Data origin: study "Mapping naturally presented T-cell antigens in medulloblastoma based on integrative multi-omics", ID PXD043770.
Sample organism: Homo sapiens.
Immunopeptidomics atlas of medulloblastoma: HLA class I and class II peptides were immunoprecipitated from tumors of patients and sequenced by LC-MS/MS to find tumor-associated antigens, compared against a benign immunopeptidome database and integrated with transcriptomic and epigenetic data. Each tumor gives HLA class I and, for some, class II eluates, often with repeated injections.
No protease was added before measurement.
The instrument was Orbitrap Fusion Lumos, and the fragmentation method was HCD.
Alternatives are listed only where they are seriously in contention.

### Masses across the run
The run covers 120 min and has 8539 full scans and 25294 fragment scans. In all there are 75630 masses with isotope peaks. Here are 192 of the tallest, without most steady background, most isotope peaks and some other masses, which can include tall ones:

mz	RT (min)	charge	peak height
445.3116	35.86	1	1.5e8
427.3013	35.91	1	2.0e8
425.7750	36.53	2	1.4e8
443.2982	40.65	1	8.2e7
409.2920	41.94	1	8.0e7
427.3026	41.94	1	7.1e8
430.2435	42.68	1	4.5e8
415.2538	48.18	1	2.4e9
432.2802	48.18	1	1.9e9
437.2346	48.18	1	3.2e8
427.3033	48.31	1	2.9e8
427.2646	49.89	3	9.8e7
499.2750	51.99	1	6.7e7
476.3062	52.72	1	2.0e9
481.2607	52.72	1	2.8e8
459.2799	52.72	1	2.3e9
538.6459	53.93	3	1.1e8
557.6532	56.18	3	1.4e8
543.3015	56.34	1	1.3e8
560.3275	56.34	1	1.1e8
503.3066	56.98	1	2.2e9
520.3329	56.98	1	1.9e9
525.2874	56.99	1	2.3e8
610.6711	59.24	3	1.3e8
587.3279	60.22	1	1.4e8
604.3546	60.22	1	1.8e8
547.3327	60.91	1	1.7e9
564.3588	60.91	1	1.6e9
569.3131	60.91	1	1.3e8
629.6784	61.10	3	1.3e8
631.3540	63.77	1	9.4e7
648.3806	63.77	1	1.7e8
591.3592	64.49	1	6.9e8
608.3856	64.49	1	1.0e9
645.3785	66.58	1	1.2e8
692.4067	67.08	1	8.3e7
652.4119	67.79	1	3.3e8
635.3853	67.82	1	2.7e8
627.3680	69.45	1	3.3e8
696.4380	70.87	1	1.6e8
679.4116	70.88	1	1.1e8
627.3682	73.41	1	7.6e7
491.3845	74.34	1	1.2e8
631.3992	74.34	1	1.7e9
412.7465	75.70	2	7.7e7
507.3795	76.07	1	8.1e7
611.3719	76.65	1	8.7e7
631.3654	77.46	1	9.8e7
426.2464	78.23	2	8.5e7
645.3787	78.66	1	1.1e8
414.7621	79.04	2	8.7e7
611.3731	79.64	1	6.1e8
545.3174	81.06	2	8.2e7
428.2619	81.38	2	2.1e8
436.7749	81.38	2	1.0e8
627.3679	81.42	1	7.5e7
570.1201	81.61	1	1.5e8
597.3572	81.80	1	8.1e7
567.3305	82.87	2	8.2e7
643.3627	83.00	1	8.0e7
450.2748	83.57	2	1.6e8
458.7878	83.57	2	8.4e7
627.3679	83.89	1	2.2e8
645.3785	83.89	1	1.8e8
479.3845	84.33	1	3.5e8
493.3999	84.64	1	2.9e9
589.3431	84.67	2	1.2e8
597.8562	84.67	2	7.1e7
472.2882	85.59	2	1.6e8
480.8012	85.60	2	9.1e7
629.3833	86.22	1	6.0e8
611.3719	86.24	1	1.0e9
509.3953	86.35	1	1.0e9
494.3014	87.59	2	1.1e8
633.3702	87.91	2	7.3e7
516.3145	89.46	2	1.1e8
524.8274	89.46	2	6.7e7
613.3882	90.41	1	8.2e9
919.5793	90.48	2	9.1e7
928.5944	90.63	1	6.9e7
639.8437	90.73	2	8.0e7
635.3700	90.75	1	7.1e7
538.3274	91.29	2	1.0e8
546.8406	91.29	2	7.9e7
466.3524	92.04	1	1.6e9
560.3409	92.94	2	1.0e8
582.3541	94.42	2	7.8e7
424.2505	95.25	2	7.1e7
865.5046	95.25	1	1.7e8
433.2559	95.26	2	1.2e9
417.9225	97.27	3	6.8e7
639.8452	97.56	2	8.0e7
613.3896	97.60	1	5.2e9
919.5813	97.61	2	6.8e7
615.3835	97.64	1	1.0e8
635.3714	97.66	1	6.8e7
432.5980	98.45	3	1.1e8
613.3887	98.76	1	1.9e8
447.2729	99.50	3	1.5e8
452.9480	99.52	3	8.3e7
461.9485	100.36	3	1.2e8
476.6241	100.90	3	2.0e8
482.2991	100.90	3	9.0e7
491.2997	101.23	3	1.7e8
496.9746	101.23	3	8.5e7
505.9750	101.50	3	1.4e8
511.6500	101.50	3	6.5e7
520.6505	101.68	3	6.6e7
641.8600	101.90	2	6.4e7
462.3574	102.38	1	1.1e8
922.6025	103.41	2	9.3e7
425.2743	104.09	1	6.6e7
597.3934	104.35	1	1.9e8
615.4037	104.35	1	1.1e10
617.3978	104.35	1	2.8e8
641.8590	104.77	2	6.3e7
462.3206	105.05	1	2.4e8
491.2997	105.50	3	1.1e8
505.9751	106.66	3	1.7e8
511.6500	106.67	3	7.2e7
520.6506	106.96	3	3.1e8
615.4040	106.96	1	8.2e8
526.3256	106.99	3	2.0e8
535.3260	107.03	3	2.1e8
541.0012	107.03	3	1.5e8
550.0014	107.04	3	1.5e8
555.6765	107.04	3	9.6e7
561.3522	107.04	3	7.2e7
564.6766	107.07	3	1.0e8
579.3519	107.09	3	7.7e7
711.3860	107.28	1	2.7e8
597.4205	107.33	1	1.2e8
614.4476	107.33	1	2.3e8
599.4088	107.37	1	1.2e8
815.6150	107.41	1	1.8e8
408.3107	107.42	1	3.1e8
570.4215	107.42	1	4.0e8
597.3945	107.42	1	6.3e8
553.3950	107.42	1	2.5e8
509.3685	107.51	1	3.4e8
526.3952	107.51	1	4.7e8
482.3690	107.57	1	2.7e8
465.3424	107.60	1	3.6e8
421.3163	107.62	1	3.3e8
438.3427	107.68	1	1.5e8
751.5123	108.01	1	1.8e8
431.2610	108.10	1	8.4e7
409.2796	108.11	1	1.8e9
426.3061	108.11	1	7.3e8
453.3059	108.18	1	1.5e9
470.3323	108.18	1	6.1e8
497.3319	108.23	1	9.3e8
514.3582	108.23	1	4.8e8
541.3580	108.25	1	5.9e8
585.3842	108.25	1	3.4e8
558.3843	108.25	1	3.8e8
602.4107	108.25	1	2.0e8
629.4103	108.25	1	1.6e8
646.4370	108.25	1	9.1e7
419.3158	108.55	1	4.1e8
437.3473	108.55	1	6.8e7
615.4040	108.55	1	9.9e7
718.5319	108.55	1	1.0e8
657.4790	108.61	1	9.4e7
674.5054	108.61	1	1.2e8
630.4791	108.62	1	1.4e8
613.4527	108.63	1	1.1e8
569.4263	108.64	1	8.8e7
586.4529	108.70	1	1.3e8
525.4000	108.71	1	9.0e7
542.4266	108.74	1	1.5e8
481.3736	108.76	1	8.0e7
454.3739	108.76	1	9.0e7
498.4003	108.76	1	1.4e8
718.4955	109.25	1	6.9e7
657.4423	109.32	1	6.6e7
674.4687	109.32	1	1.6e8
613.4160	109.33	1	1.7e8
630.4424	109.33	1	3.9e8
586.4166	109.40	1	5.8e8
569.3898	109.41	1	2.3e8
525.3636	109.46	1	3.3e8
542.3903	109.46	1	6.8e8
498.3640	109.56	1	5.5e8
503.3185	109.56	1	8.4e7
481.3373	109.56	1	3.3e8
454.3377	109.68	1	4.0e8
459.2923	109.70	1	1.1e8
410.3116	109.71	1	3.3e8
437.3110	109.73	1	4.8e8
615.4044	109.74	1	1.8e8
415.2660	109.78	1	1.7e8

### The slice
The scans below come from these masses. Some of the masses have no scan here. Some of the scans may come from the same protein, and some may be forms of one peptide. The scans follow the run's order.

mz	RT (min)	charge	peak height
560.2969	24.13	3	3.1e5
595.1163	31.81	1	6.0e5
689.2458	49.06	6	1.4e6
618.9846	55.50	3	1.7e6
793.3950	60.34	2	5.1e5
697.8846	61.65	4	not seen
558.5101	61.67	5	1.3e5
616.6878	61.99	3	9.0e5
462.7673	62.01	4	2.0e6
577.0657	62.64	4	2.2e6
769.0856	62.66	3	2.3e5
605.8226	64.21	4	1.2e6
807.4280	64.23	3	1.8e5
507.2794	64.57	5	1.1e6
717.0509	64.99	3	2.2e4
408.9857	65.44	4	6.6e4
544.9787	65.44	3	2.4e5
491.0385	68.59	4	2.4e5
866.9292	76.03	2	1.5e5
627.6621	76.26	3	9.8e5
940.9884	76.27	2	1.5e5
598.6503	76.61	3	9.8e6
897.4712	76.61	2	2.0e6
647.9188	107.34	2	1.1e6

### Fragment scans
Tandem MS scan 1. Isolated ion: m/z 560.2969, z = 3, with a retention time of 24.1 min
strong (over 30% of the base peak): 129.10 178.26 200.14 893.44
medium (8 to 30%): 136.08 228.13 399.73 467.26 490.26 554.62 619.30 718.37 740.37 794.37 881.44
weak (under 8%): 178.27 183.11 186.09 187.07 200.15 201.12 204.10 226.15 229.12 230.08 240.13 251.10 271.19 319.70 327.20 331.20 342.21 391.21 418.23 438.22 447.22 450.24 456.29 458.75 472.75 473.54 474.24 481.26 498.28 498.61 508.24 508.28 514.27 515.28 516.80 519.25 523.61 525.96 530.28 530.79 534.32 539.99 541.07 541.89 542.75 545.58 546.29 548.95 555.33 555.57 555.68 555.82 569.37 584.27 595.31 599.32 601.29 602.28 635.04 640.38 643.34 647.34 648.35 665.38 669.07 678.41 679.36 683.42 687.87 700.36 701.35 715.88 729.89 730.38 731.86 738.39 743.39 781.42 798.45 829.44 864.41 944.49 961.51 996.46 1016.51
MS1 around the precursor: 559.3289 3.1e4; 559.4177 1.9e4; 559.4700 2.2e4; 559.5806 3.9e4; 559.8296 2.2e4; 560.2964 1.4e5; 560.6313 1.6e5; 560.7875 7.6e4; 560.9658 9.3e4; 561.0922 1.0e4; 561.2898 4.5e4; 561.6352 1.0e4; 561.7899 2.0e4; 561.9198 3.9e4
Peptide candidates:
1. AKKQINDYVEKGTQG, 99%
Protein: Alpha-1-antitrypsin (SERPINA1, P01009)
Assigned peaks: 136.08: immonium Y, 183.11: b_2-NH3, 186.09: y_2-H2O, 187.07: y_2-NH3, 200.14: b_2, 204.10: y_2, 342.21: b_6 2+, 391.21: b_7-NH3 2+, 399.73: b_7 2+, 456.29: b_4, 472.75: b_8-NH3 2+, 481.26: b_8 2+, 490.26: y_5, 530.79: b_9 2+, 554.62: precursor-NH3 3+, 569.37: b_5, 595.31: b_10 2+, 601.29: y_6-H2O, 602.28: y_6-NH3, 619.30: y_6, 679.36: b_12-NH3 2+, 683.42: b_6, 687.87: b_12 2+, 700.36: y_7-H2O, 701.35: y_7-NH3, 718.37: y_7, 729.89: b_13-NH3 2+, 731.86: y_13-NH3 2+, 738.39: b_13 2+, 740.37: y_13 2+, 781.42: b_7-NH3, 798.45: b_7, 864.41: y_8-NH3, 881.44: y_8, 944.49: b_8-NH3, 961.51: b_8, 996.46: y_9

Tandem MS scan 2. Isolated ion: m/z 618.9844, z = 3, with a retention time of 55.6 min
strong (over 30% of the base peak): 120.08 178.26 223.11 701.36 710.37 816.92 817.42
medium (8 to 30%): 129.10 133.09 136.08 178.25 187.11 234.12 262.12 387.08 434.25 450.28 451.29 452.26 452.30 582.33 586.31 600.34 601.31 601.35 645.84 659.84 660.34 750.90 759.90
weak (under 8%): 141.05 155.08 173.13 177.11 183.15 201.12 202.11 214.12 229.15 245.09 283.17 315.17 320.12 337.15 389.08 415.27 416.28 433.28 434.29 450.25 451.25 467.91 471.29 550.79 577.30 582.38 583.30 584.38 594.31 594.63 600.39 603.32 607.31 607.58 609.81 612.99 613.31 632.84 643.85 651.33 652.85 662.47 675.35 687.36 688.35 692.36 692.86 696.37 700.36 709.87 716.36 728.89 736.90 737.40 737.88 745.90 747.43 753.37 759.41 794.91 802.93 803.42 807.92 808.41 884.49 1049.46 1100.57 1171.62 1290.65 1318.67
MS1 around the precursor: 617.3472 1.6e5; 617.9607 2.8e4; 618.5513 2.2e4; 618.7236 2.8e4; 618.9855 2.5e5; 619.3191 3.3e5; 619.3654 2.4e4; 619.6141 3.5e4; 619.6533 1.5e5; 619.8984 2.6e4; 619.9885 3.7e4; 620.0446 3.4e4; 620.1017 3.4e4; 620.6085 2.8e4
Peptide candidates:
1. DVKKLYHSEAFTVNFG, 99%
Protein: Alpha-1-antitrypsin (SERPINA1, P01009)
Assigned peaks: 120.08: immonium F, 136.08: immonium Y, 173.13: internal TV-CO, 187.11: a_2, 201.12: internal TV, 214.12: internal VN, 223.11: y_2, 234.12: internal NF-CO, 262.12: internal NF, 315.17: internal TVN, 320.12: y_3-NH3, 337.15: y_3, 471.29: b_4, 550.79: b_9 2+, 577.30: b_10-H2O 2+, 584.38: b_5, 586.31: b_10 2+, 613.31: precursor-NH3 3+, 651.33: b_11-NH3 2+, 659.84: b_11 2+, 660.34: b_11 2+ isotope, 701.36: b_12-H2O 2+, 710.37: b_12 2+, 747.43: b_6, 750.90: b_13-H2O 2+, 759.90: b_13 2+, 807.92: b_14-H2O 2+, 808.41: b_14-NH3 2+, 816.92: b_14 2+, 817.42: b_14 2+ isotope, 884.49: b_7, 1100.57: b_9, 1171.62: b_10, 1318.67: b_11

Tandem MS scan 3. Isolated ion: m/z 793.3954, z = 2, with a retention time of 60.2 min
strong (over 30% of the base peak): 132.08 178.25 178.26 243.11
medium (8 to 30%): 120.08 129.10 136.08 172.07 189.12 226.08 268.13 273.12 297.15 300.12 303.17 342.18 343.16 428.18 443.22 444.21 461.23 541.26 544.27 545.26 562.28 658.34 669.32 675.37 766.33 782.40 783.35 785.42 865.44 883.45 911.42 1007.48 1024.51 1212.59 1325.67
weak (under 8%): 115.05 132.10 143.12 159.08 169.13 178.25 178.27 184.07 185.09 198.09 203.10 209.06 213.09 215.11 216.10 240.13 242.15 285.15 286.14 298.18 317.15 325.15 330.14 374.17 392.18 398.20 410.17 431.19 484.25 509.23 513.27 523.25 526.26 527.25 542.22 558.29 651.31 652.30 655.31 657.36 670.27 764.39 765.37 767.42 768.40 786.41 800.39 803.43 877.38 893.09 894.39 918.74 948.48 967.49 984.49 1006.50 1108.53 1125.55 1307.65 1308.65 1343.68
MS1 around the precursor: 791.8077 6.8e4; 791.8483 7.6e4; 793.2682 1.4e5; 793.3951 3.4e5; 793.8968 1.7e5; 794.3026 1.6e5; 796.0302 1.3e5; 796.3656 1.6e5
Peptide candidates:
1. NQPDSQLQLTTGNGL, 99%
Protein: Alpha-1-antitrypsin (SERPINA1, P01009)
Assigned peaks: 132.10: y_1, 189.12: y_2, 215.11: a_2, 226.08: b_2-NH3, 243.11: b_2, 273.12: internal TGN, 285.15: y_3-H2O, 286.14: y_3-NH3, 300.12: internal PDS, 303.17: y_3, 330.14: internal TGNG, 342.18: y_4-H2O, 343.16: y_4-NH3, 374.17: internal TTGN, 428.18: internal QPDS, 443.22: y_5-H2O, 444.21: y_5-NH3, 461.23: y_5, 541.26: internal PDSQL, 542.22: b_5, 544.27: y_6-H2O, 545.26: y_6-NH3, 562.28: y_6, 657.36: y_7-H2O, 658.34: y_7-NH3, 669.32: internal PDSQLQ, 670.27: b_6, 675.37: y_7, 766.33: b_7-NH3, 785.42: y_8-H2O, 786.41: y_8-NH3, 803.43: y_8, 894.39: b_8-NH3, 911.42: b_8, 1006.50: b_9-H2O, 1007.48: b_9-NH3, 1024.51: b_9, 1108.53: b_10-NH3, 1125.55: b_10, 1325.67: y_13-H2O, 1343.68: y_13

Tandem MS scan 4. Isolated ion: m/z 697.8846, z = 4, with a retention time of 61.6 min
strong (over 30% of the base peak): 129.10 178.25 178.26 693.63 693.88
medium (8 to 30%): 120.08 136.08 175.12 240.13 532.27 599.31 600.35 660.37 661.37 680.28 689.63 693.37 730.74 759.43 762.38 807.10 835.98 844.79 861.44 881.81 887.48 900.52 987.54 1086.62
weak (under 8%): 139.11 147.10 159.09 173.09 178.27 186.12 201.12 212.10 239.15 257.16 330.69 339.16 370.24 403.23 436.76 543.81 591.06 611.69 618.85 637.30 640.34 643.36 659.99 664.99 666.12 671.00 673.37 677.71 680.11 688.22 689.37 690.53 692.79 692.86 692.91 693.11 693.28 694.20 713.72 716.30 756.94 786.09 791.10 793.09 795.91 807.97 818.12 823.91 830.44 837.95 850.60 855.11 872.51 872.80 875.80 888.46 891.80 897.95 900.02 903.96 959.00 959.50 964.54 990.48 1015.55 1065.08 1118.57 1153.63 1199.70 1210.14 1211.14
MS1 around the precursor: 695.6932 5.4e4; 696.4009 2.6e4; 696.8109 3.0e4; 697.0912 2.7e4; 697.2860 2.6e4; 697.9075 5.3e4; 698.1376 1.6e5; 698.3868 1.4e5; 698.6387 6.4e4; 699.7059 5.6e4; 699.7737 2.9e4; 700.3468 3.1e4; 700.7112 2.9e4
Peptide candidates:
1. KQINDYVEKGTQGKIVDLVKELDR, 99%
Protein: Alpha-1-antitrypsin (SERPINA1, P01009)
Assigned peaks: 120.08: b_2-H2O 2+, 136.08: immonium Y, 175.12: y_1, 239.15: b_2-H2O, 240.13: b_2-NH3, 257.16: b_2, 330.69: y_5 2+, 370.24: b_3, 403.23: y_3, 436.76: y_7 2+, 532.27: y_4, 543.81: y_9 2+, 599.31: b_5, 600.35: y_10 2+, 643.36: y_17 3+, 660.37: y_5, 692.91: y_12 2+, 693.63: precursor-NH3 4+, 693.88: precursor-NH3 4+ isotope, 730.74: y_19 3+, 756.94: y_13 2+, 759.43: y_6, 762.38: b_6, 807.10: y_21 3+, 835.98: y_15 2+, 844.79: y_22 3+, 861.44: b_7, 872.51: y_7, 887.48: y_23 3+, 900.02: y_16 2+, 900.52: y_16 2+ isotope, 959.00: b_17 2+, 959.50: b_17 2+ isotope, 964.54: y_17 2+, 987.54: y_8, 990.48: b_8, 1015.55: b_18 2+, 1065.08: b_19 2+, 1086.62: y_9, 1118.57: b_9, 1199.70: y_10, 1210.14: y_21 2+

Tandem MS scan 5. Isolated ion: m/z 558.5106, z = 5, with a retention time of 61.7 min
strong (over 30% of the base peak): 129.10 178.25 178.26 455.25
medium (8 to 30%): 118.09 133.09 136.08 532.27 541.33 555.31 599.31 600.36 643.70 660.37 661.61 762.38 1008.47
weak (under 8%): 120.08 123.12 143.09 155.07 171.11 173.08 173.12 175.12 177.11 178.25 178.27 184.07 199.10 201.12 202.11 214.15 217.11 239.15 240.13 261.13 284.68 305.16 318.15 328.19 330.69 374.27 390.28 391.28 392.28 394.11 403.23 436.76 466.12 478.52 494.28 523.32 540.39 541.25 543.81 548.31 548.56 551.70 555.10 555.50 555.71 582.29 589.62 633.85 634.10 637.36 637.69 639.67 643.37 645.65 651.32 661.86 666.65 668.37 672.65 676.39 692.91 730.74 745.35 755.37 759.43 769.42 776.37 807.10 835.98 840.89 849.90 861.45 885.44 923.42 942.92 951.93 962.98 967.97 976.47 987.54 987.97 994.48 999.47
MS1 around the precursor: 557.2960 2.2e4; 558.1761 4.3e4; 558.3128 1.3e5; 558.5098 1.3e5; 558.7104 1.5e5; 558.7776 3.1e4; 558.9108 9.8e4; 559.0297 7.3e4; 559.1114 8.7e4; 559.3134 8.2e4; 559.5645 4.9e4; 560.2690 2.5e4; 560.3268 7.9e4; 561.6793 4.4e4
The same neutral mass as scan 4, in a different charge state and at about the same time. Shared peaks include scan 4's y_8, y_9 2+, y_10 2+, y_12 2+, y_15 2+, y_17 3+, y_19 3+ and y_21 3+.
Peptide candidates:
1. KQINDYVEKGTQGKIVDLVKELDR, 99%
Protein: Alpha-1-antitrypsin (SERPINA1, P01009)
Assigned peaks: 120.08: b_2-H2O 2+, 136.08: immonium Y, 175.12: y_1, 177.11: b_3-NH3 2+, 239.15: b_2-H2O, 240.13: b_2-NH3, 328.19: internal IVD, 330.69: y_5 2+, 403.23: y_3, 436.76: y_7 2+, 494.28: y_8 2+, 532.27: y_4, 543.81: y_9 2+, 555.10: precursor-NH3 5+, 555.31: precursor-NH3 5+ isotope, 555.50: precursor-NH3 5+ 2nd isotope, 555.71: precursor-NH3 5+ 3rd isotope, 582.29: b_5-NH3, 599.31: b_5, 600.36: y_10 2+, 639.67: b_17 3+, 643.37: y_17 3+, 643.70: y_17 3+ isotope, 660.37: y_5, 676.39: y_18 3+, 692.91: y_12 2+, 730.74: y_19 3+, 745.35: b_6-NH3, 759.43: y_6, 762.38: b_6, 807.10: y_21 3+, 835.98: y_15 2+, 861.45: b_7, 987.54: y_8

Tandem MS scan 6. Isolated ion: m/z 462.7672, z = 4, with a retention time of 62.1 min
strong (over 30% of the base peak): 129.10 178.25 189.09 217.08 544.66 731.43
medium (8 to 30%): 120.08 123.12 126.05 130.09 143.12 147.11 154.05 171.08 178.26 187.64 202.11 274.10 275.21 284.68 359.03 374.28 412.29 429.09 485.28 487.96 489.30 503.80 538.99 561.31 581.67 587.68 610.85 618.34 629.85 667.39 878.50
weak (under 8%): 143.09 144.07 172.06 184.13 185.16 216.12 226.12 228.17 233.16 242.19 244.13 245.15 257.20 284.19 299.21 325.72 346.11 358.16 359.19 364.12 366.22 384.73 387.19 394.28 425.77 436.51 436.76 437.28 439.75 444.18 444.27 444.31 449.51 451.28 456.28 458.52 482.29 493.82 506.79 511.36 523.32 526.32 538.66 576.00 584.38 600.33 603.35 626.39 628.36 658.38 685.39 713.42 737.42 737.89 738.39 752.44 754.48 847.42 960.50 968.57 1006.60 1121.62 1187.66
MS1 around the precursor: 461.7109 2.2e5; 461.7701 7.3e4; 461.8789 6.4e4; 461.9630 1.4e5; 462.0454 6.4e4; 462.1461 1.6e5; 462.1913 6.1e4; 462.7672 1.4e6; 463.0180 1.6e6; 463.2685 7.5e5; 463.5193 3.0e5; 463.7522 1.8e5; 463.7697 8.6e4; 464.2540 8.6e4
Peptide candidates:
1. SEGLKLVDKFLEDVKK, 99%
Protein: Alpha-1-antitrypsin (SERPINA1, P01009)
Assigned peaks: 120.08: immonium F, 129.10: y_1-H2O, 130.09: y_1-NH3, 147.11: y_1, 187.64: y_3 2+, 189.09: a_2, 217.08: b_2, 228.17: internal VK, 242.19: internal LK, 244.13: internal DK, 257.20: y_2-H2O, 274.10: b_3, 275.21: y_2, 299.21: internal GLK, 358.16: internal LED, 359.19: a_4, 366.22: y_6 2+, 374.28: y_3, 387.19: b_4, 412.29: internal GLKL, 439.75: y_7 2+, 456.28: internal KLVD, 487.96: y_12 3+, 489.30: y_4, 503.80: y_8 2+, 544.66: y_14 3+, 561.31: y_9 2+, 587.68: y_15 3+, 600.33: y_5-H2O, 610.85: y_10 2+, 618.34: y_5, 628.36: b_6, 658.38: y_11-H2O 2+, 667.39: y_11 2+, 713.42: y_6-H2O, 731.43: y_6, 737.89: b_13 2+, 738.39: b_13 2+ isotope, 878.50: y_7, 1006.60: y_8, 1121.62: y_9

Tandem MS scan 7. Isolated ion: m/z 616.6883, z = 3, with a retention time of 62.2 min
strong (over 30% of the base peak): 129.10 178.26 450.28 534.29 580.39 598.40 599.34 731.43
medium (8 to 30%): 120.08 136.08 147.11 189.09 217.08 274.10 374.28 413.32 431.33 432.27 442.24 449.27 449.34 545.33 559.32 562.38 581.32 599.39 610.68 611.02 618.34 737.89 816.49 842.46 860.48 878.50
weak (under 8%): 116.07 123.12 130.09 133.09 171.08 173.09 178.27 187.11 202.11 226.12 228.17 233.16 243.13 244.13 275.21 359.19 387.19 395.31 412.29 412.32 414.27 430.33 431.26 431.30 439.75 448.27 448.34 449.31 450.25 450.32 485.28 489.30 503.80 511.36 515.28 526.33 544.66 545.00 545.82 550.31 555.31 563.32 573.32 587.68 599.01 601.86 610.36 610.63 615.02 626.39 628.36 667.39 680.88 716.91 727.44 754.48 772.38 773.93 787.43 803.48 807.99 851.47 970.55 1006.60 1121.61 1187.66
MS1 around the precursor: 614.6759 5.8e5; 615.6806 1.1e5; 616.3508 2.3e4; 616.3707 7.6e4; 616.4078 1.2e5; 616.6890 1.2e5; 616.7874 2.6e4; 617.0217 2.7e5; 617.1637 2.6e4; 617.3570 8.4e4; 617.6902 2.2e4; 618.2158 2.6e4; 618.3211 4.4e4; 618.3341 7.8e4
The same neutral mass as scan 6, in a different charge state and at about the same time. The peaks in common include that scan's y_7, y_7 2+, y_8, y_8 2+, y_9, y_11 2+, y_14 3+ and y_15 3+.
Peptide candidates:
1. SEGLKLVDKFLEDVKK, 99%
Protein: Alpha-1-antitrypsin (SERPINA1, P01009)
Assigned peaks: 120.08: immonium F, 129.10: y_1-H2O, 130.09: y_1-NH3, 147.11: y_1, 189.09: a_2, 217.08: b_2, 274.10: b_3, 275.21: y_2, 359.19: a_4, 374.28: y_3, 387.19: b_4, 412.29: internal GLKL, 439.75: y_7 2+, 489.30: y_4, 503.80: y_8 2+, 515.28: b_5, 544.66: y_14 3+, 545.00: y_14 3+ isotope, 545.33: y_14 3+ 2nd isotope, 550.31: b_10-H2O 2+, 559.32: b_10 2+, 587.68: y_15 3+, 610.36: b_6-H2O, 610.68: precursor-H2O 3+, 611.02: precursor-NH3 3+, 618.34: y_5, 628.36: b_6, 667.39: y_11 2+, 727.44: b_7, 731.43: y_6, 737.89: b_13 2+, 787.43: b_14 2+, 816.49: y_14 2+, 842.46: b_8, 851.47: b_15 2+, 860.48: y_7-H2O, 878.50: y_7, 970.55: b_9, 1006.60: y_8, 1121.61: y_9

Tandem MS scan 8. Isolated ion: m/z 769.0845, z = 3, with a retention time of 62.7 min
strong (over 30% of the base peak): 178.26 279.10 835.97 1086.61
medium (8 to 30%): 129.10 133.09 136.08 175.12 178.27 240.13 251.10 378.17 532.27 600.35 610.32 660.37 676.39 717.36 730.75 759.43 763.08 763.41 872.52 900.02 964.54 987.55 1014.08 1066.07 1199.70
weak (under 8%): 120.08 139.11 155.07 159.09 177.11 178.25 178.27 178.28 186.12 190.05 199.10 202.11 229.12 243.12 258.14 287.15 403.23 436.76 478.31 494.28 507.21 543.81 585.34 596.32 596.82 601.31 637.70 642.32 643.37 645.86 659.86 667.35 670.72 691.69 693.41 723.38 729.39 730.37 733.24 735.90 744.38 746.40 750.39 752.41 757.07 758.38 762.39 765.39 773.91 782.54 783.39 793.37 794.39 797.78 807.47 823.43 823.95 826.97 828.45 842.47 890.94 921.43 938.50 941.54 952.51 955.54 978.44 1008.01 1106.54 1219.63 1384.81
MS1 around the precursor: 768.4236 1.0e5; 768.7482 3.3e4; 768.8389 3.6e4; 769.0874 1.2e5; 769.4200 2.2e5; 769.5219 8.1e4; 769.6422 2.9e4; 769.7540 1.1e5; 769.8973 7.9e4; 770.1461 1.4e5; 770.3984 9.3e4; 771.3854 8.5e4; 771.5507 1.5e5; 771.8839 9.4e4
Relative to scan 4, the neutral mass is about 483.28 Da lighter. Shared peaks include scan 4's y_9 2+, y_10, y_10 2+, y_15 2+, y_16 2+, y_17 2+, y_17 3+ and y_19 3+. Shifted by that mass, divided by the ion's charge: scan 4's b_6 to 279.10 (b_2 here), b_7 to 378.17 (b_3 here), b_8 to 507.21 (b_4 here), b_17 2+ to 717.36 (b_13 2+ here), b_18 2+ to 773.91 (b_14 2+ here).
Peptide candidates:
1. DYVEKGTQGKIVDLVKELDR, 99%
Protein: Alpha-1-antitrypsin (SERPINA1, P01009)
Assigned peaks: 136.08: immonium Y, 175.12: y_1, 186.12: internal KG, 229.12: internal VE, 240.13: internal EK-H2O, 251.10: a_2, 258.14: internal EK, 279.10: b_2, 378.17: b_3, 403.23: y_3, 436.76: y_7 2+, 494.28: y_8 2+, 507.21: b_4, 532.27: y_4, 543.81: y_9 2+, 600.35: y_10 2+, 601.31: b_11-H2O 2+, 610.32: b_11 2+, 643.37: y_17 3+, 659.86: b_12 2+, 660.37: y_5, 676.39: y_18 3+, 717.36: b_13 2+, 730.75: y_19 3+, 759.43: y_6, 763.08: precursor-H2O 3+, 763.41: precursor-NH3 3+, 765.39: b_14-NH3 2+, 773.91: b_14 2+, 793.37: b_7, 807.47: y_14 2+, 826.97: y_15-H2O 2+, 835.97: y_15 2+, 872.52: y_7, 900.02: y_16 2+, 921.43: b_8, 955.54: y_17-H2O 2+, 964.54: y_17 2+, 978.44: b_9, 987.55: y_8, 1014.08: y_18 2+, 1066.07: b_19 2+, 1086.61: y_9, 1106.54: b_10, 1199.70: y_10, 1219.63: b_11, 1384.81: y_12

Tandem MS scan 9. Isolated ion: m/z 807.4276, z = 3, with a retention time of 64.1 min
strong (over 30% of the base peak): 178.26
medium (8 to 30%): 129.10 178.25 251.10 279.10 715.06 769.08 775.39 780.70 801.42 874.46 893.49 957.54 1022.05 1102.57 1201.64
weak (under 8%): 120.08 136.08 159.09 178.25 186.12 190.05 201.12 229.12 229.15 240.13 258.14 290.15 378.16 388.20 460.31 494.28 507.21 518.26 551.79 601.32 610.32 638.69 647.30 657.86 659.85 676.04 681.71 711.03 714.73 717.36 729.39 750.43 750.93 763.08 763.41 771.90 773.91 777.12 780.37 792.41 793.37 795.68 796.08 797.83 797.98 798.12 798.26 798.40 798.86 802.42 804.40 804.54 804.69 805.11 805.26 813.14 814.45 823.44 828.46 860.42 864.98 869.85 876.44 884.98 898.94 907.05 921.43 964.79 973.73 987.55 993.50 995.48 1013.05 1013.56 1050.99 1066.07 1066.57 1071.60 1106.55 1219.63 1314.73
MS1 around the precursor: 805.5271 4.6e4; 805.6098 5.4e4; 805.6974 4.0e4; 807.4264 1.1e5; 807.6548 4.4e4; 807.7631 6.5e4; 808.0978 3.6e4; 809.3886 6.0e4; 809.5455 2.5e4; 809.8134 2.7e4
Against scan 8, the neutral mass is about 115.03 Da heavier. The peaks in common include that scan's b_8, b_10, b_11, b_11 2+, b_12 2+, b_13 2+, b_14 2+ and b_19 2+. Moved by the same mass: that scan's y_1 to 290.15 (y_2 here), y_3 to 518.26 (y_4 here), y_4 to 647.30 (y_5 here), y_5 to 775.39 (y_6 here), y_6 to 874.46 (y_7 here).
Peptide candidates:
1. DYVEKGTQGKIVDLVKELDRD, 99%
Protein: Alpha-1-antitrypsin (SERPINA1, P01009)
Assigned peaks: 136.08: immonium Y, 186.12: internal KG, 201.12: internal VE-CO, 229.12: internal VE, 240.13: internal EK-H2O, 251.10: a_2, 258.14: internal EK, 279.10: b_2, 290.15: y_2, 378.16: b_3, 388.20: y_6 2+, 494.28: y_8 2+, 507.21: b_4, 518.26: y_4, 551.79: y_9 2+, 601.32: y_10 2+, 610.32: b_11 2+, 647.30: y_5, 657.86: y_11 2+, 659.85: b_12 2+, 681.71: y_18 3+, 714.73: y_19 3+, 715.06: y_19 3+ isotope, 717.36: b_13 2+, 750.43: y_13 2+, 750.93: y_13 2+ isotope, 769.08: y_20 3+, 773.91: b_14 2+, 775.39: y_6, 793.37: b_7, 801.42: precursor-H2O 3+, 814.45: y_14 2+, 823.44: b_15 2+, 864.98: y_15 2+, 874.46: y_7, 884.98: y_16-NH3 2+, 893.49: y_16 2+, 921.43: b_8, 957.54: y_17 2+, 987.55: y_8, 1013.05: y_18-H2O 2+, 1013.56: y_18-NH3 2+, 1022.05: y_18 2+, 1066.07: b_19 2+, 1066.57: b_19 2+ isotope, 1071.60: y_19 2+, 1102.57: y_9, 1106.55: b_10, 1201.64: y_10, 1219.63: b_11, 1314.73: y_11

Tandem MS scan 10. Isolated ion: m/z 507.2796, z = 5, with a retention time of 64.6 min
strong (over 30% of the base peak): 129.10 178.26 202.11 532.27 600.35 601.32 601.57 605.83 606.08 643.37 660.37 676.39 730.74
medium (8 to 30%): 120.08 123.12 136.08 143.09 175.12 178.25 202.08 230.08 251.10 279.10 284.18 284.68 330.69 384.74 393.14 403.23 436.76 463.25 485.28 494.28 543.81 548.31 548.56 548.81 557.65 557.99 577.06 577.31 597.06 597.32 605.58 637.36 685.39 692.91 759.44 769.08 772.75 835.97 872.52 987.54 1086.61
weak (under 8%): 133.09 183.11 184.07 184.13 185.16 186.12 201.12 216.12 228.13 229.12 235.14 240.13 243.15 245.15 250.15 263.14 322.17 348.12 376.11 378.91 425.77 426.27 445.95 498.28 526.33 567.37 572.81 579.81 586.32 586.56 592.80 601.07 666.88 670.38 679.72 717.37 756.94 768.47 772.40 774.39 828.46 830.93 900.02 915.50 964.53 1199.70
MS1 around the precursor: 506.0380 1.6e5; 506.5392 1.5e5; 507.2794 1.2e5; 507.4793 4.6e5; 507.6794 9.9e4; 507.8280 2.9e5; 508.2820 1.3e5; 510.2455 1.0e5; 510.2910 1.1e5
Compared with scan 8, the neutral mass is about 227.13 Da heavier. The peaks in common include that scan's y_10, y_10 2+, y_15 2+, y_16 2+, y_17 2+, y_17 3+, y_18 3+ and y_19 3+. Shifted by that mass, divided by the ion's charge: scan 8's b_13 2+ to 830.93 (b_15 2+ here).
Peptide candidates:
1. INDYVEKGTQGKIVDLVKELDR, 99%
Protein: Alpha-1-antitrypsin (SERPINA1, P01009)
Assigned peaks: 136.08: immonium Y, 175.12: y_1, 228.13: b_2, 322.17: y_5-NH3 2+, 330.69: y_5 2+, 393.14: internal NDY, 403.23: y_3, 436.76: y_7 2+, 494.28: y_8 2+, 532.27: y_4, 543.81: y_9 2+, 557.65: y_15 3+, 557.99: y_15 3+ isotope, 600.35: y_10 2+, 643.37: y_17 3+, 660.37: y_5, 676.39: y_18 3+, 692.91: y_12 2+, 730.74: y_19 3+, 756.94: y_13 2+, 759.44: y_6, 769.08: y_20 3+, 830.93: b_15 2+, 835.97: y_15 2+, 872.52: y_7, 900.02: y_16 2+, 964.53: y_17 2+, 987.54: y_8, 1086.61: y_9, 1199.70: y_10

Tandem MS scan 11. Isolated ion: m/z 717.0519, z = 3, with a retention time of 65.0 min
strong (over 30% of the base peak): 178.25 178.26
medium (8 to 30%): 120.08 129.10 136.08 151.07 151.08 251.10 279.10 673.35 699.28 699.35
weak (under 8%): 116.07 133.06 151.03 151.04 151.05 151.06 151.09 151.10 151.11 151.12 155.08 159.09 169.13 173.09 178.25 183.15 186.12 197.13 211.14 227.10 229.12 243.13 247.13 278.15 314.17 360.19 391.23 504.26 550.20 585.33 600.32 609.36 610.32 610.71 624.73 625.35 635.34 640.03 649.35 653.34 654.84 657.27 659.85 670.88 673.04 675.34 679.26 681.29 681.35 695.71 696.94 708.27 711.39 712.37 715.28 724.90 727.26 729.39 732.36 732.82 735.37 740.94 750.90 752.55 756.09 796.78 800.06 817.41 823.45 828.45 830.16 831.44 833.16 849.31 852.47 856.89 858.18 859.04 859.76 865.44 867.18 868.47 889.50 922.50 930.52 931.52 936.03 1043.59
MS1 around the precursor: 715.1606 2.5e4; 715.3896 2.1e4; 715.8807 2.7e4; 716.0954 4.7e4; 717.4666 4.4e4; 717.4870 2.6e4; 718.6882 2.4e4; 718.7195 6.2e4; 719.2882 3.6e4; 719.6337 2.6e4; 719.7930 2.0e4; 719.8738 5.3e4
Relative to scan 8, the neutral mass is about 156.10 Da lighter. Recurring here: scan 8's b_2, b_11 2+ and b_12 2+. Moved by the same mass: that scan's y_3 to 247.13 (y_2 here), y_5 to 504.26 (y_4 here), y_8 to 831.44 (y_7 here), y_9 to 930.52 (y_8 here), y_10 to 1043.59 (y_9 here).
Peptide candidates:
1. DYVEKGTQGKIVDLVKELD, 90%
Protein: Alpha-1-antitrypsin (SERPINA1, P01009)
Assigned peaks: 136.08: immonium Y, 229.12: y_2-H2O, 247.13: y_2, 251.10: a_2, 279.10: b_2, 504.26: y_4, 610.32: b_11 2+, 659.85: b_12 2+, 823.45: b_15 2+, 831.44: y_7, 930.52: y_8, 936.03: y_17 2+, 1043.59: y_9

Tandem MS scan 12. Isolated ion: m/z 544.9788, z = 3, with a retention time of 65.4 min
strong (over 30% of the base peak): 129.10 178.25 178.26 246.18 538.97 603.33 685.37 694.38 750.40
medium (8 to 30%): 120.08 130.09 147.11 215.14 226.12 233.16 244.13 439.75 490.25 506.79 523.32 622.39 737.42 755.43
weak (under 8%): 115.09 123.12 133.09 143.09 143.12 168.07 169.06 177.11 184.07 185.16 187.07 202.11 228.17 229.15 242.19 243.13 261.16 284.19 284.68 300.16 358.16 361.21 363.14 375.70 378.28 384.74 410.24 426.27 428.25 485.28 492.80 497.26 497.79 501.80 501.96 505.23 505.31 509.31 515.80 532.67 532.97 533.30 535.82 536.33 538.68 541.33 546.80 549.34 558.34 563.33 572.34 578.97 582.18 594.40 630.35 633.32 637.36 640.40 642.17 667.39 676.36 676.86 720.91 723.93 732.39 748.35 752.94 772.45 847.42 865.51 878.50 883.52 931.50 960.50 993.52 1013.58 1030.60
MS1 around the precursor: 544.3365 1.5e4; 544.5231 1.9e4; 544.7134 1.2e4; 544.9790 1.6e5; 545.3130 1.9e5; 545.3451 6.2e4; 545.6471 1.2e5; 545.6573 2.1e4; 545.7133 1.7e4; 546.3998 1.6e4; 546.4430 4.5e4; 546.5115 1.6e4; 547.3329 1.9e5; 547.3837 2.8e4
Against scan 7, this peptide measures about 215.13 Da lighter. The peaks in common include scan 7's y_1. Moved by the same mass: scan 7's b_5 to 300.16 (b_3 here), b_9 to 755.43 (b_7 here).
Peptide candidates:
1. EGLKLVDKFLEDVK, 99%
Protein: Alpha-1-antitrypsin (SERPINA1, P01009)
Assigned peaks: 120.08: immonium F, 129.10: y_1-H2O, 130.09: y_1-NH3, 147.11: y_1, 169.06: b_2-H2O, 187.07: b_2, 215.14: internal LE-CO, 228.17: y_2-H2O, 229.15: y_2-NH3, 233.16: internal FL-CO, 242.19: internal LK, 243.13: internal LE, 244.13: internal DK, 246.18: y_2, 261.16: internal FL, 300.16: b_3, 358.16: internal LED, 361.21: y_3, 375.70: y_6 2+, 410.24: b_4-H2O, 428.25: b_4, 439.75: y_7 2+, 490.25: y_4, 497.26: y_8 2+, 501.96: y_13 3+, 505.23: internal FLED, 506.79: b_9-H2O 2+, 515.80: b_9 2+, 523.32: b_5-H2O, 538.97: precursor-H2O 3+, 541.33: b_5, 546.80: y_9 2+, 563.33: b_10-H2O 2+, 572.34: b_10 2+, 603.33: y_5, 622.39: b_6-H2O, 640.40: b_6, 667.39: y_11 2+, 685.37: b_12-H2O 2+, 694.38: b_12 2+, 723.93: y_12 2+, 732.39: y_6-H2O, 737.42: b_7-H2O, 750.40: y_6, 755.43: b_7, 865.51: b_8-H2O, 878.50: y_7, 883.52: b_8, 993.52: y_8, 1030.60: b_9

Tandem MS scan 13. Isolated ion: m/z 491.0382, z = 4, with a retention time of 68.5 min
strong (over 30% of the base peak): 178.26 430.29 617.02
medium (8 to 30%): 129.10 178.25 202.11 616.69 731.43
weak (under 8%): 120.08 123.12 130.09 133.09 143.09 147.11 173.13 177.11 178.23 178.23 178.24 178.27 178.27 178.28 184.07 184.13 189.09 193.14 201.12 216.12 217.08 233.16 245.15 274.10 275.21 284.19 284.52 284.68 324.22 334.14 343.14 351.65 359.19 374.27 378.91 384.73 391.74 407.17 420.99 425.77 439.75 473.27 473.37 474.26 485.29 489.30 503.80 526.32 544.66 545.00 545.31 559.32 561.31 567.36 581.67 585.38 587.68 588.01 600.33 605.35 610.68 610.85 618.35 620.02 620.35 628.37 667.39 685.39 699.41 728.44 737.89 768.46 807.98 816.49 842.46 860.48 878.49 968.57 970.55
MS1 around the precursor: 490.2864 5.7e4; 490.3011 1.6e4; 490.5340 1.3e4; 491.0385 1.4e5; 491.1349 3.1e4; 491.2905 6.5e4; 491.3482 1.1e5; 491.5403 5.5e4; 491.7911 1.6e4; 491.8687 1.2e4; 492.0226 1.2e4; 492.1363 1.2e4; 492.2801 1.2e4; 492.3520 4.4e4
Compared with scan 7, the neutral mass is about 113.08 Da heavier. The peaks in common include that scan's y_6, y_7, y_7 2+, y_8 2+, y_11 2+, y_14 2+, y_14 3+ and y_15 3+. Shifted by that mass: that scan's b_5 to 628.37 (b_6 here).
Peptide candidates:
1. LSEGLKLVDKFLEDVKK, 99%
Protein: Alpha-1-antitrypsin (SERPINA1, P01009)
Assigned peaks: 120.08: immonium F, 129.10: y_1-H2O, 130.09: y_1-NH3, 147.11: y_1, 173.13: a_2, 201.12: b_2, 274.10: internal SEG, 275.21: y_2, 374.27: y_3, 439.75: y_7 2+, 489.30: y_4, 503.80: y_8 2+, 544.66: y_14 3+, 545.00: y_14 3+ isotope, 561.31: y_9 2+, 587.68: y_15 3+, 588.01: y_15 3+ isotope, 600.33: y_5-H2O, 610.85: y_10 2+, 616.69: y_16 3+, 617.02: y_16 3+ isotope, 618.35: y_5, 628.37: b_6, 667.39: y_11 2+, 731.43: y_6, 807.98: y_14-NH3 2+, 816.49: y_14 2+, 860.48: y_7-H2O, 878.49: y_7

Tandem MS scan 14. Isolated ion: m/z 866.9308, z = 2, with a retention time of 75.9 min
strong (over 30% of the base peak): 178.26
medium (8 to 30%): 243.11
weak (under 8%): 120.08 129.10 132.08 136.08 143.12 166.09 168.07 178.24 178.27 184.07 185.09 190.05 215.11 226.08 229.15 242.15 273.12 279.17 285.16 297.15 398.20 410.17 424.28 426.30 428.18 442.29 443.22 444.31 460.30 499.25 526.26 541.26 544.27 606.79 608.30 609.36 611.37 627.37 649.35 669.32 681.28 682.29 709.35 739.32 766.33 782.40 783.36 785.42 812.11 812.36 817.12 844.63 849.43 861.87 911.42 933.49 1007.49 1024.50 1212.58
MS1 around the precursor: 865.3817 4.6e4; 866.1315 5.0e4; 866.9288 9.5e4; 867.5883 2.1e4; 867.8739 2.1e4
Relative to scan 3, this peptide measures about 147.07 Da heavier. Recurring here: scan 3's b_2, b_8 and b_9. Moved by the same mass: scan 3's y_1 to 279.17 (y_2 here), y_5 to 608.30 (y_6 here), y_6 to 709.35 (y_7 here).
Peptide candidates:
1. NQPDSQLQLTTGNGLF, 90%
Protein: Alpha-1-antitrypsin (SERPINA1, P01009)
Assigned peaks: 120.08: immonium F, 166.09: y_1, 215.11: a_2, 226.08: b_2-NH3, 243.11: b_2, 279.17: y_2, 608.30: y_6, 709.35: y_7, 766.33: b_7-NH3, 783.36: b_7, 911.42: b_8, 1007.49: b_9-NH3, 1024.50: b_9

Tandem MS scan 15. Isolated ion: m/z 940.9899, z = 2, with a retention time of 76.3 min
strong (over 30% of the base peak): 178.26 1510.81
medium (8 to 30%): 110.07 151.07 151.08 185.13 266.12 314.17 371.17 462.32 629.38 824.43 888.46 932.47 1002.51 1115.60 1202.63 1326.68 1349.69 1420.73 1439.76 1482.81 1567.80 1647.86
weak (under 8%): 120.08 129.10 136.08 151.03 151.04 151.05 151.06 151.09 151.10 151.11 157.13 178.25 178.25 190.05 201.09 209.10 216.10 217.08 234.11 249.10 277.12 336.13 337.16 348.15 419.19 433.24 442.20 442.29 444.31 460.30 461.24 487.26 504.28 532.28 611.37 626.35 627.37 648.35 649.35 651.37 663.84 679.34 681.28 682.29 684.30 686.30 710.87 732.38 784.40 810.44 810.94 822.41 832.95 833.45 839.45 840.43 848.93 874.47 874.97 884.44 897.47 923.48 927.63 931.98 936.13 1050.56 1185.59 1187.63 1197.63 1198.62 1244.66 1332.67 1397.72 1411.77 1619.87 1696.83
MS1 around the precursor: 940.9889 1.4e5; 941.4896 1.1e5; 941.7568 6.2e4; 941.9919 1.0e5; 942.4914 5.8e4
Peptide candidates:
1. LAEFAFSLYRQLAHQS, 99%
Protein: Alpha-1-antitrypsin (SERPINA1, P01009)
Assigned peaks: 110.07: immonium H, 120.08: immonium F, 136.08: immonium Y, 157.13: a_2, 185.13: b_2, 201.09: internal AE, 209.10: internal AH, 216.10: y_2-H2O, 217.08: y_2-NH3, 234.11: y_2, 266.12: internal HQ, 277.12: internal EF, 314.17: b_3, 337.16: internal AHQ, 348.15: internal AEF, 371.17: y_3, 419.19: internal AEFA, 433.24: a_4, 442.20: y_4, 461.24: b_4, 504.28: a_5, 532.28: b_5, 663.84: b_11 2+, 679.34: b_6, 710.87: y_12 2+, 784.40: y_13 2+, 822.41: y_7-NH3, 824.43: b_14 2+, 839.45: y_7, 848.93: y_14 2+, 884.44: y_15 2+, 888.46: b_15 2+, 931.98: precursor-H2O 2+, 932.47: precursor-NH3 2+, 1002.51: y_8, 1115.60: y_9, 1185.59: y_10-NH3, 1198.62: b_10, 1202.63: y_10, 1326.68: b_11, 1332.67: y_11-NH3, 1349.69: y_11, 1411.77: a_12, 1420.73: y_12, 1439.76: b_12, 1482.81: a_13, 1510.81: b_13, 1567.80: y_13, 1619.87: a_14, 1647.86: b_14, 1696.83: y_14

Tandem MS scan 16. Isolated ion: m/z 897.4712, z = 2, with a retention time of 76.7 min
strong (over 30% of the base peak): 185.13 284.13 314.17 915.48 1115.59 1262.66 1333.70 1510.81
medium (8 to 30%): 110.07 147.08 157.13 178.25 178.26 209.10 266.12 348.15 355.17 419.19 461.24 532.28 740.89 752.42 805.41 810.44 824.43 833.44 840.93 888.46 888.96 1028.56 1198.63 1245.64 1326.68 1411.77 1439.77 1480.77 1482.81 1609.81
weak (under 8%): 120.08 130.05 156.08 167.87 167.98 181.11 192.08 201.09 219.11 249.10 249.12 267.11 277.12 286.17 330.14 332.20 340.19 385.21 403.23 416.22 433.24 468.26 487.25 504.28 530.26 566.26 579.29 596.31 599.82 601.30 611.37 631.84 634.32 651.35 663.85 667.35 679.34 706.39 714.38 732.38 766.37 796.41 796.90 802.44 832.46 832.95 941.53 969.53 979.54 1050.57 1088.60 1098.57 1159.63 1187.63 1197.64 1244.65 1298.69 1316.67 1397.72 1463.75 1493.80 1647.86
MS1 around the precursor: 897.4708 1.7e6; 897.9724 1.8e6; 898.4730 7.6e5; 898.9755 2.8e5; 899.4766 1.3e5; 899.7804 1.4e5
Compared with scan 15, this peptide measures about 87.04 Da lighter. The peaks in common include that scan's b_6, b_10, b_11, b_11 2+, b_12, b_13, b_14 and b_14 2+. Shifted by that mass: scan 15's y_2 to 147.08 (y_1 here), y_3 to 284.13 (y_2 here), y_4 to 355.17 (y_3 here), y_7 to 752.42 (y_6 here), y_8 to 915.48 (y_7 here).
Peptide candidates:
1. LAEFAFSLYRQLAHQ, 99%
Protein: Alpha-1-antitrypsin (SERPINA1, P01009)
Assigned peaks: 110.07: immonium H, 120.08: immonium F, 130.05: y_1-NH3, 147.08: y_1, 157.13: a_2, 181.11: internal AH-CO, 185.13: b_2, 201.09: internal AE, 209.10: internal AH, 219.11: internal FA, 249.12: internal EF-CO, 266.12: y_2-H2O, 267.11: y_2-NH3, 277.12: internal EF, 284.13: y_2, 286.17: a_3, 314.17: b_3, 330.14: internal AEF-H2O, 348.15: internal AEF, 355.17: y_3, 419.19: internal AEFA, 433.24: a_4, 461.24: b_4, 468.26: y_4, 504.28: a_5, 532.28: b_5, 579.29: y_5-NH3, 596.31: y_5, 599.82: b_10 2+, 631.84: y_10 2+, 651.35: a_6, 663.85: b_11 2+, 667.35: y_11 2+, 679.34: b_6, 732.38: y_12-NH3 2+, 740.89: y_12 2+, 752.42: y_6, 766.37: b_7, 796.41: y_13-H2O 2+, 796.90: y_13-NH3 2+, 805.41: y_13 2+, 824.43: b_14 2+, 840.93: y_14 2+, 888.46: precursor-H2O 2+, 888.96: precursor-NH3 2+, 915.48: y_7, 1028.56: y_8, 1098.57: y_9-NH3, 1115.59: y_9, 1198.63: b_10, 1244.65: y_10-H2O, 1245.64: y_10-NH3, 1262.66: y_10, 1298.69: a_11, 1316.67: y_11-NH3, 1326.68: b_11, 1333.70: y_11, 1411.77: a_12, 1439.77: b_12, 1463.75: y_12-NH3, 1480.77: y_12, 1482.81: a_13, 1510.81: b_13, 1609.81: y_13, 1647.86: b_14

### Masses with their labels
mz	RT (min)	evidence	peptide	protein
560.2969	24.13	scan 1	AKKQINDYVEKGTQG	SERPINA1
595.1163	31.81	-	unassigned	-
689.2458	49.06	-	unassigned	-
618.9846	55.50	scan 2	DVKKLYHSEAFTVNFG	SERPINA1
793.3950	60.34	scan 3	NQPDSQLQLTTGNGL	SERPINA1
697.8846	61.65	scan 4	KQINDYVEKGTQGKIVDLVKELDR	SERPINA1
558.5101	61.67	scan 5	KQINDYVEKGTQGKIVDLVKELDR	SERPINA1
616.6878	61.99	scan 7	SEGLKLVDKFLEDVKK	SERPINA1
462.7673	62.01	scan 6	SEGLKLVDKFLEDVKK	SERPINA1
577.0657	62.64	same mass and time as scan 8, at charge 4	DYVEKGTQGKIVDLVKELDR	SERPINA1
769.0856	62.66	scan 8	DYVEKGTQGKIVDLVKELDR	SERPINA1
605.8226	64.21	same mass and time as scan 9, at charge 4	DYVEKGTQGKIVDLVKELDRD	SERPINA1
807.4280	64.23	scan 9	DYVEKGTQGKIVDLVKELDRD	SERPINA1
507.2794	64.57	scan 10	INDYVEKGTQGKIVDLVKELDR	SERPINA1
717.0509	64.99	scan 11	DYVEKGTQGKIVDLVKELD	SERPINA1
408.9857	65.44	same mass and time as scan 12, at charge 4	EGLKLVDKFLEDVK	SERPINA1
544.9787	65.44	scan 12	EGLKLVDKFLEDVK	SERPINA1
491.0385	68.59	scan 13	LSEGLKLVDKFLEDVKK	SERPINA1
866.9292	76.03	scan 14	NQPDSQLQLTTGNGLF	SERPINA1
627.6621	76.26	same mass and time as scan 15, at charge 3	LAEFAFSLYRQLAHQS	SERPINA1
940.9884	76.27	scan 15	LAEFAFSLYRQLAHQS	SERPINA1
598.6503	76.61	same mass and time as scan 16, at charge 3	LAEFAFSLYRQLAHQ	SERPINA1
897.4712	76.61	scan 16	LAEFAFSLYRQLAHQ	SERPINA1
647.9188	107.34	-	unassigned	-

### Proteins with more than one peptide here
- Scans 1, 2, 3, 4, 5, 6, 7, 8, 9, 10, 11, 12, 13, 14, 15 and 16: 14 peptides of Alpha-1-antitrypsin (SERPINA1, P01009). These scans cover residues 54-69, 128-172 and 177-203 of its 418 residues.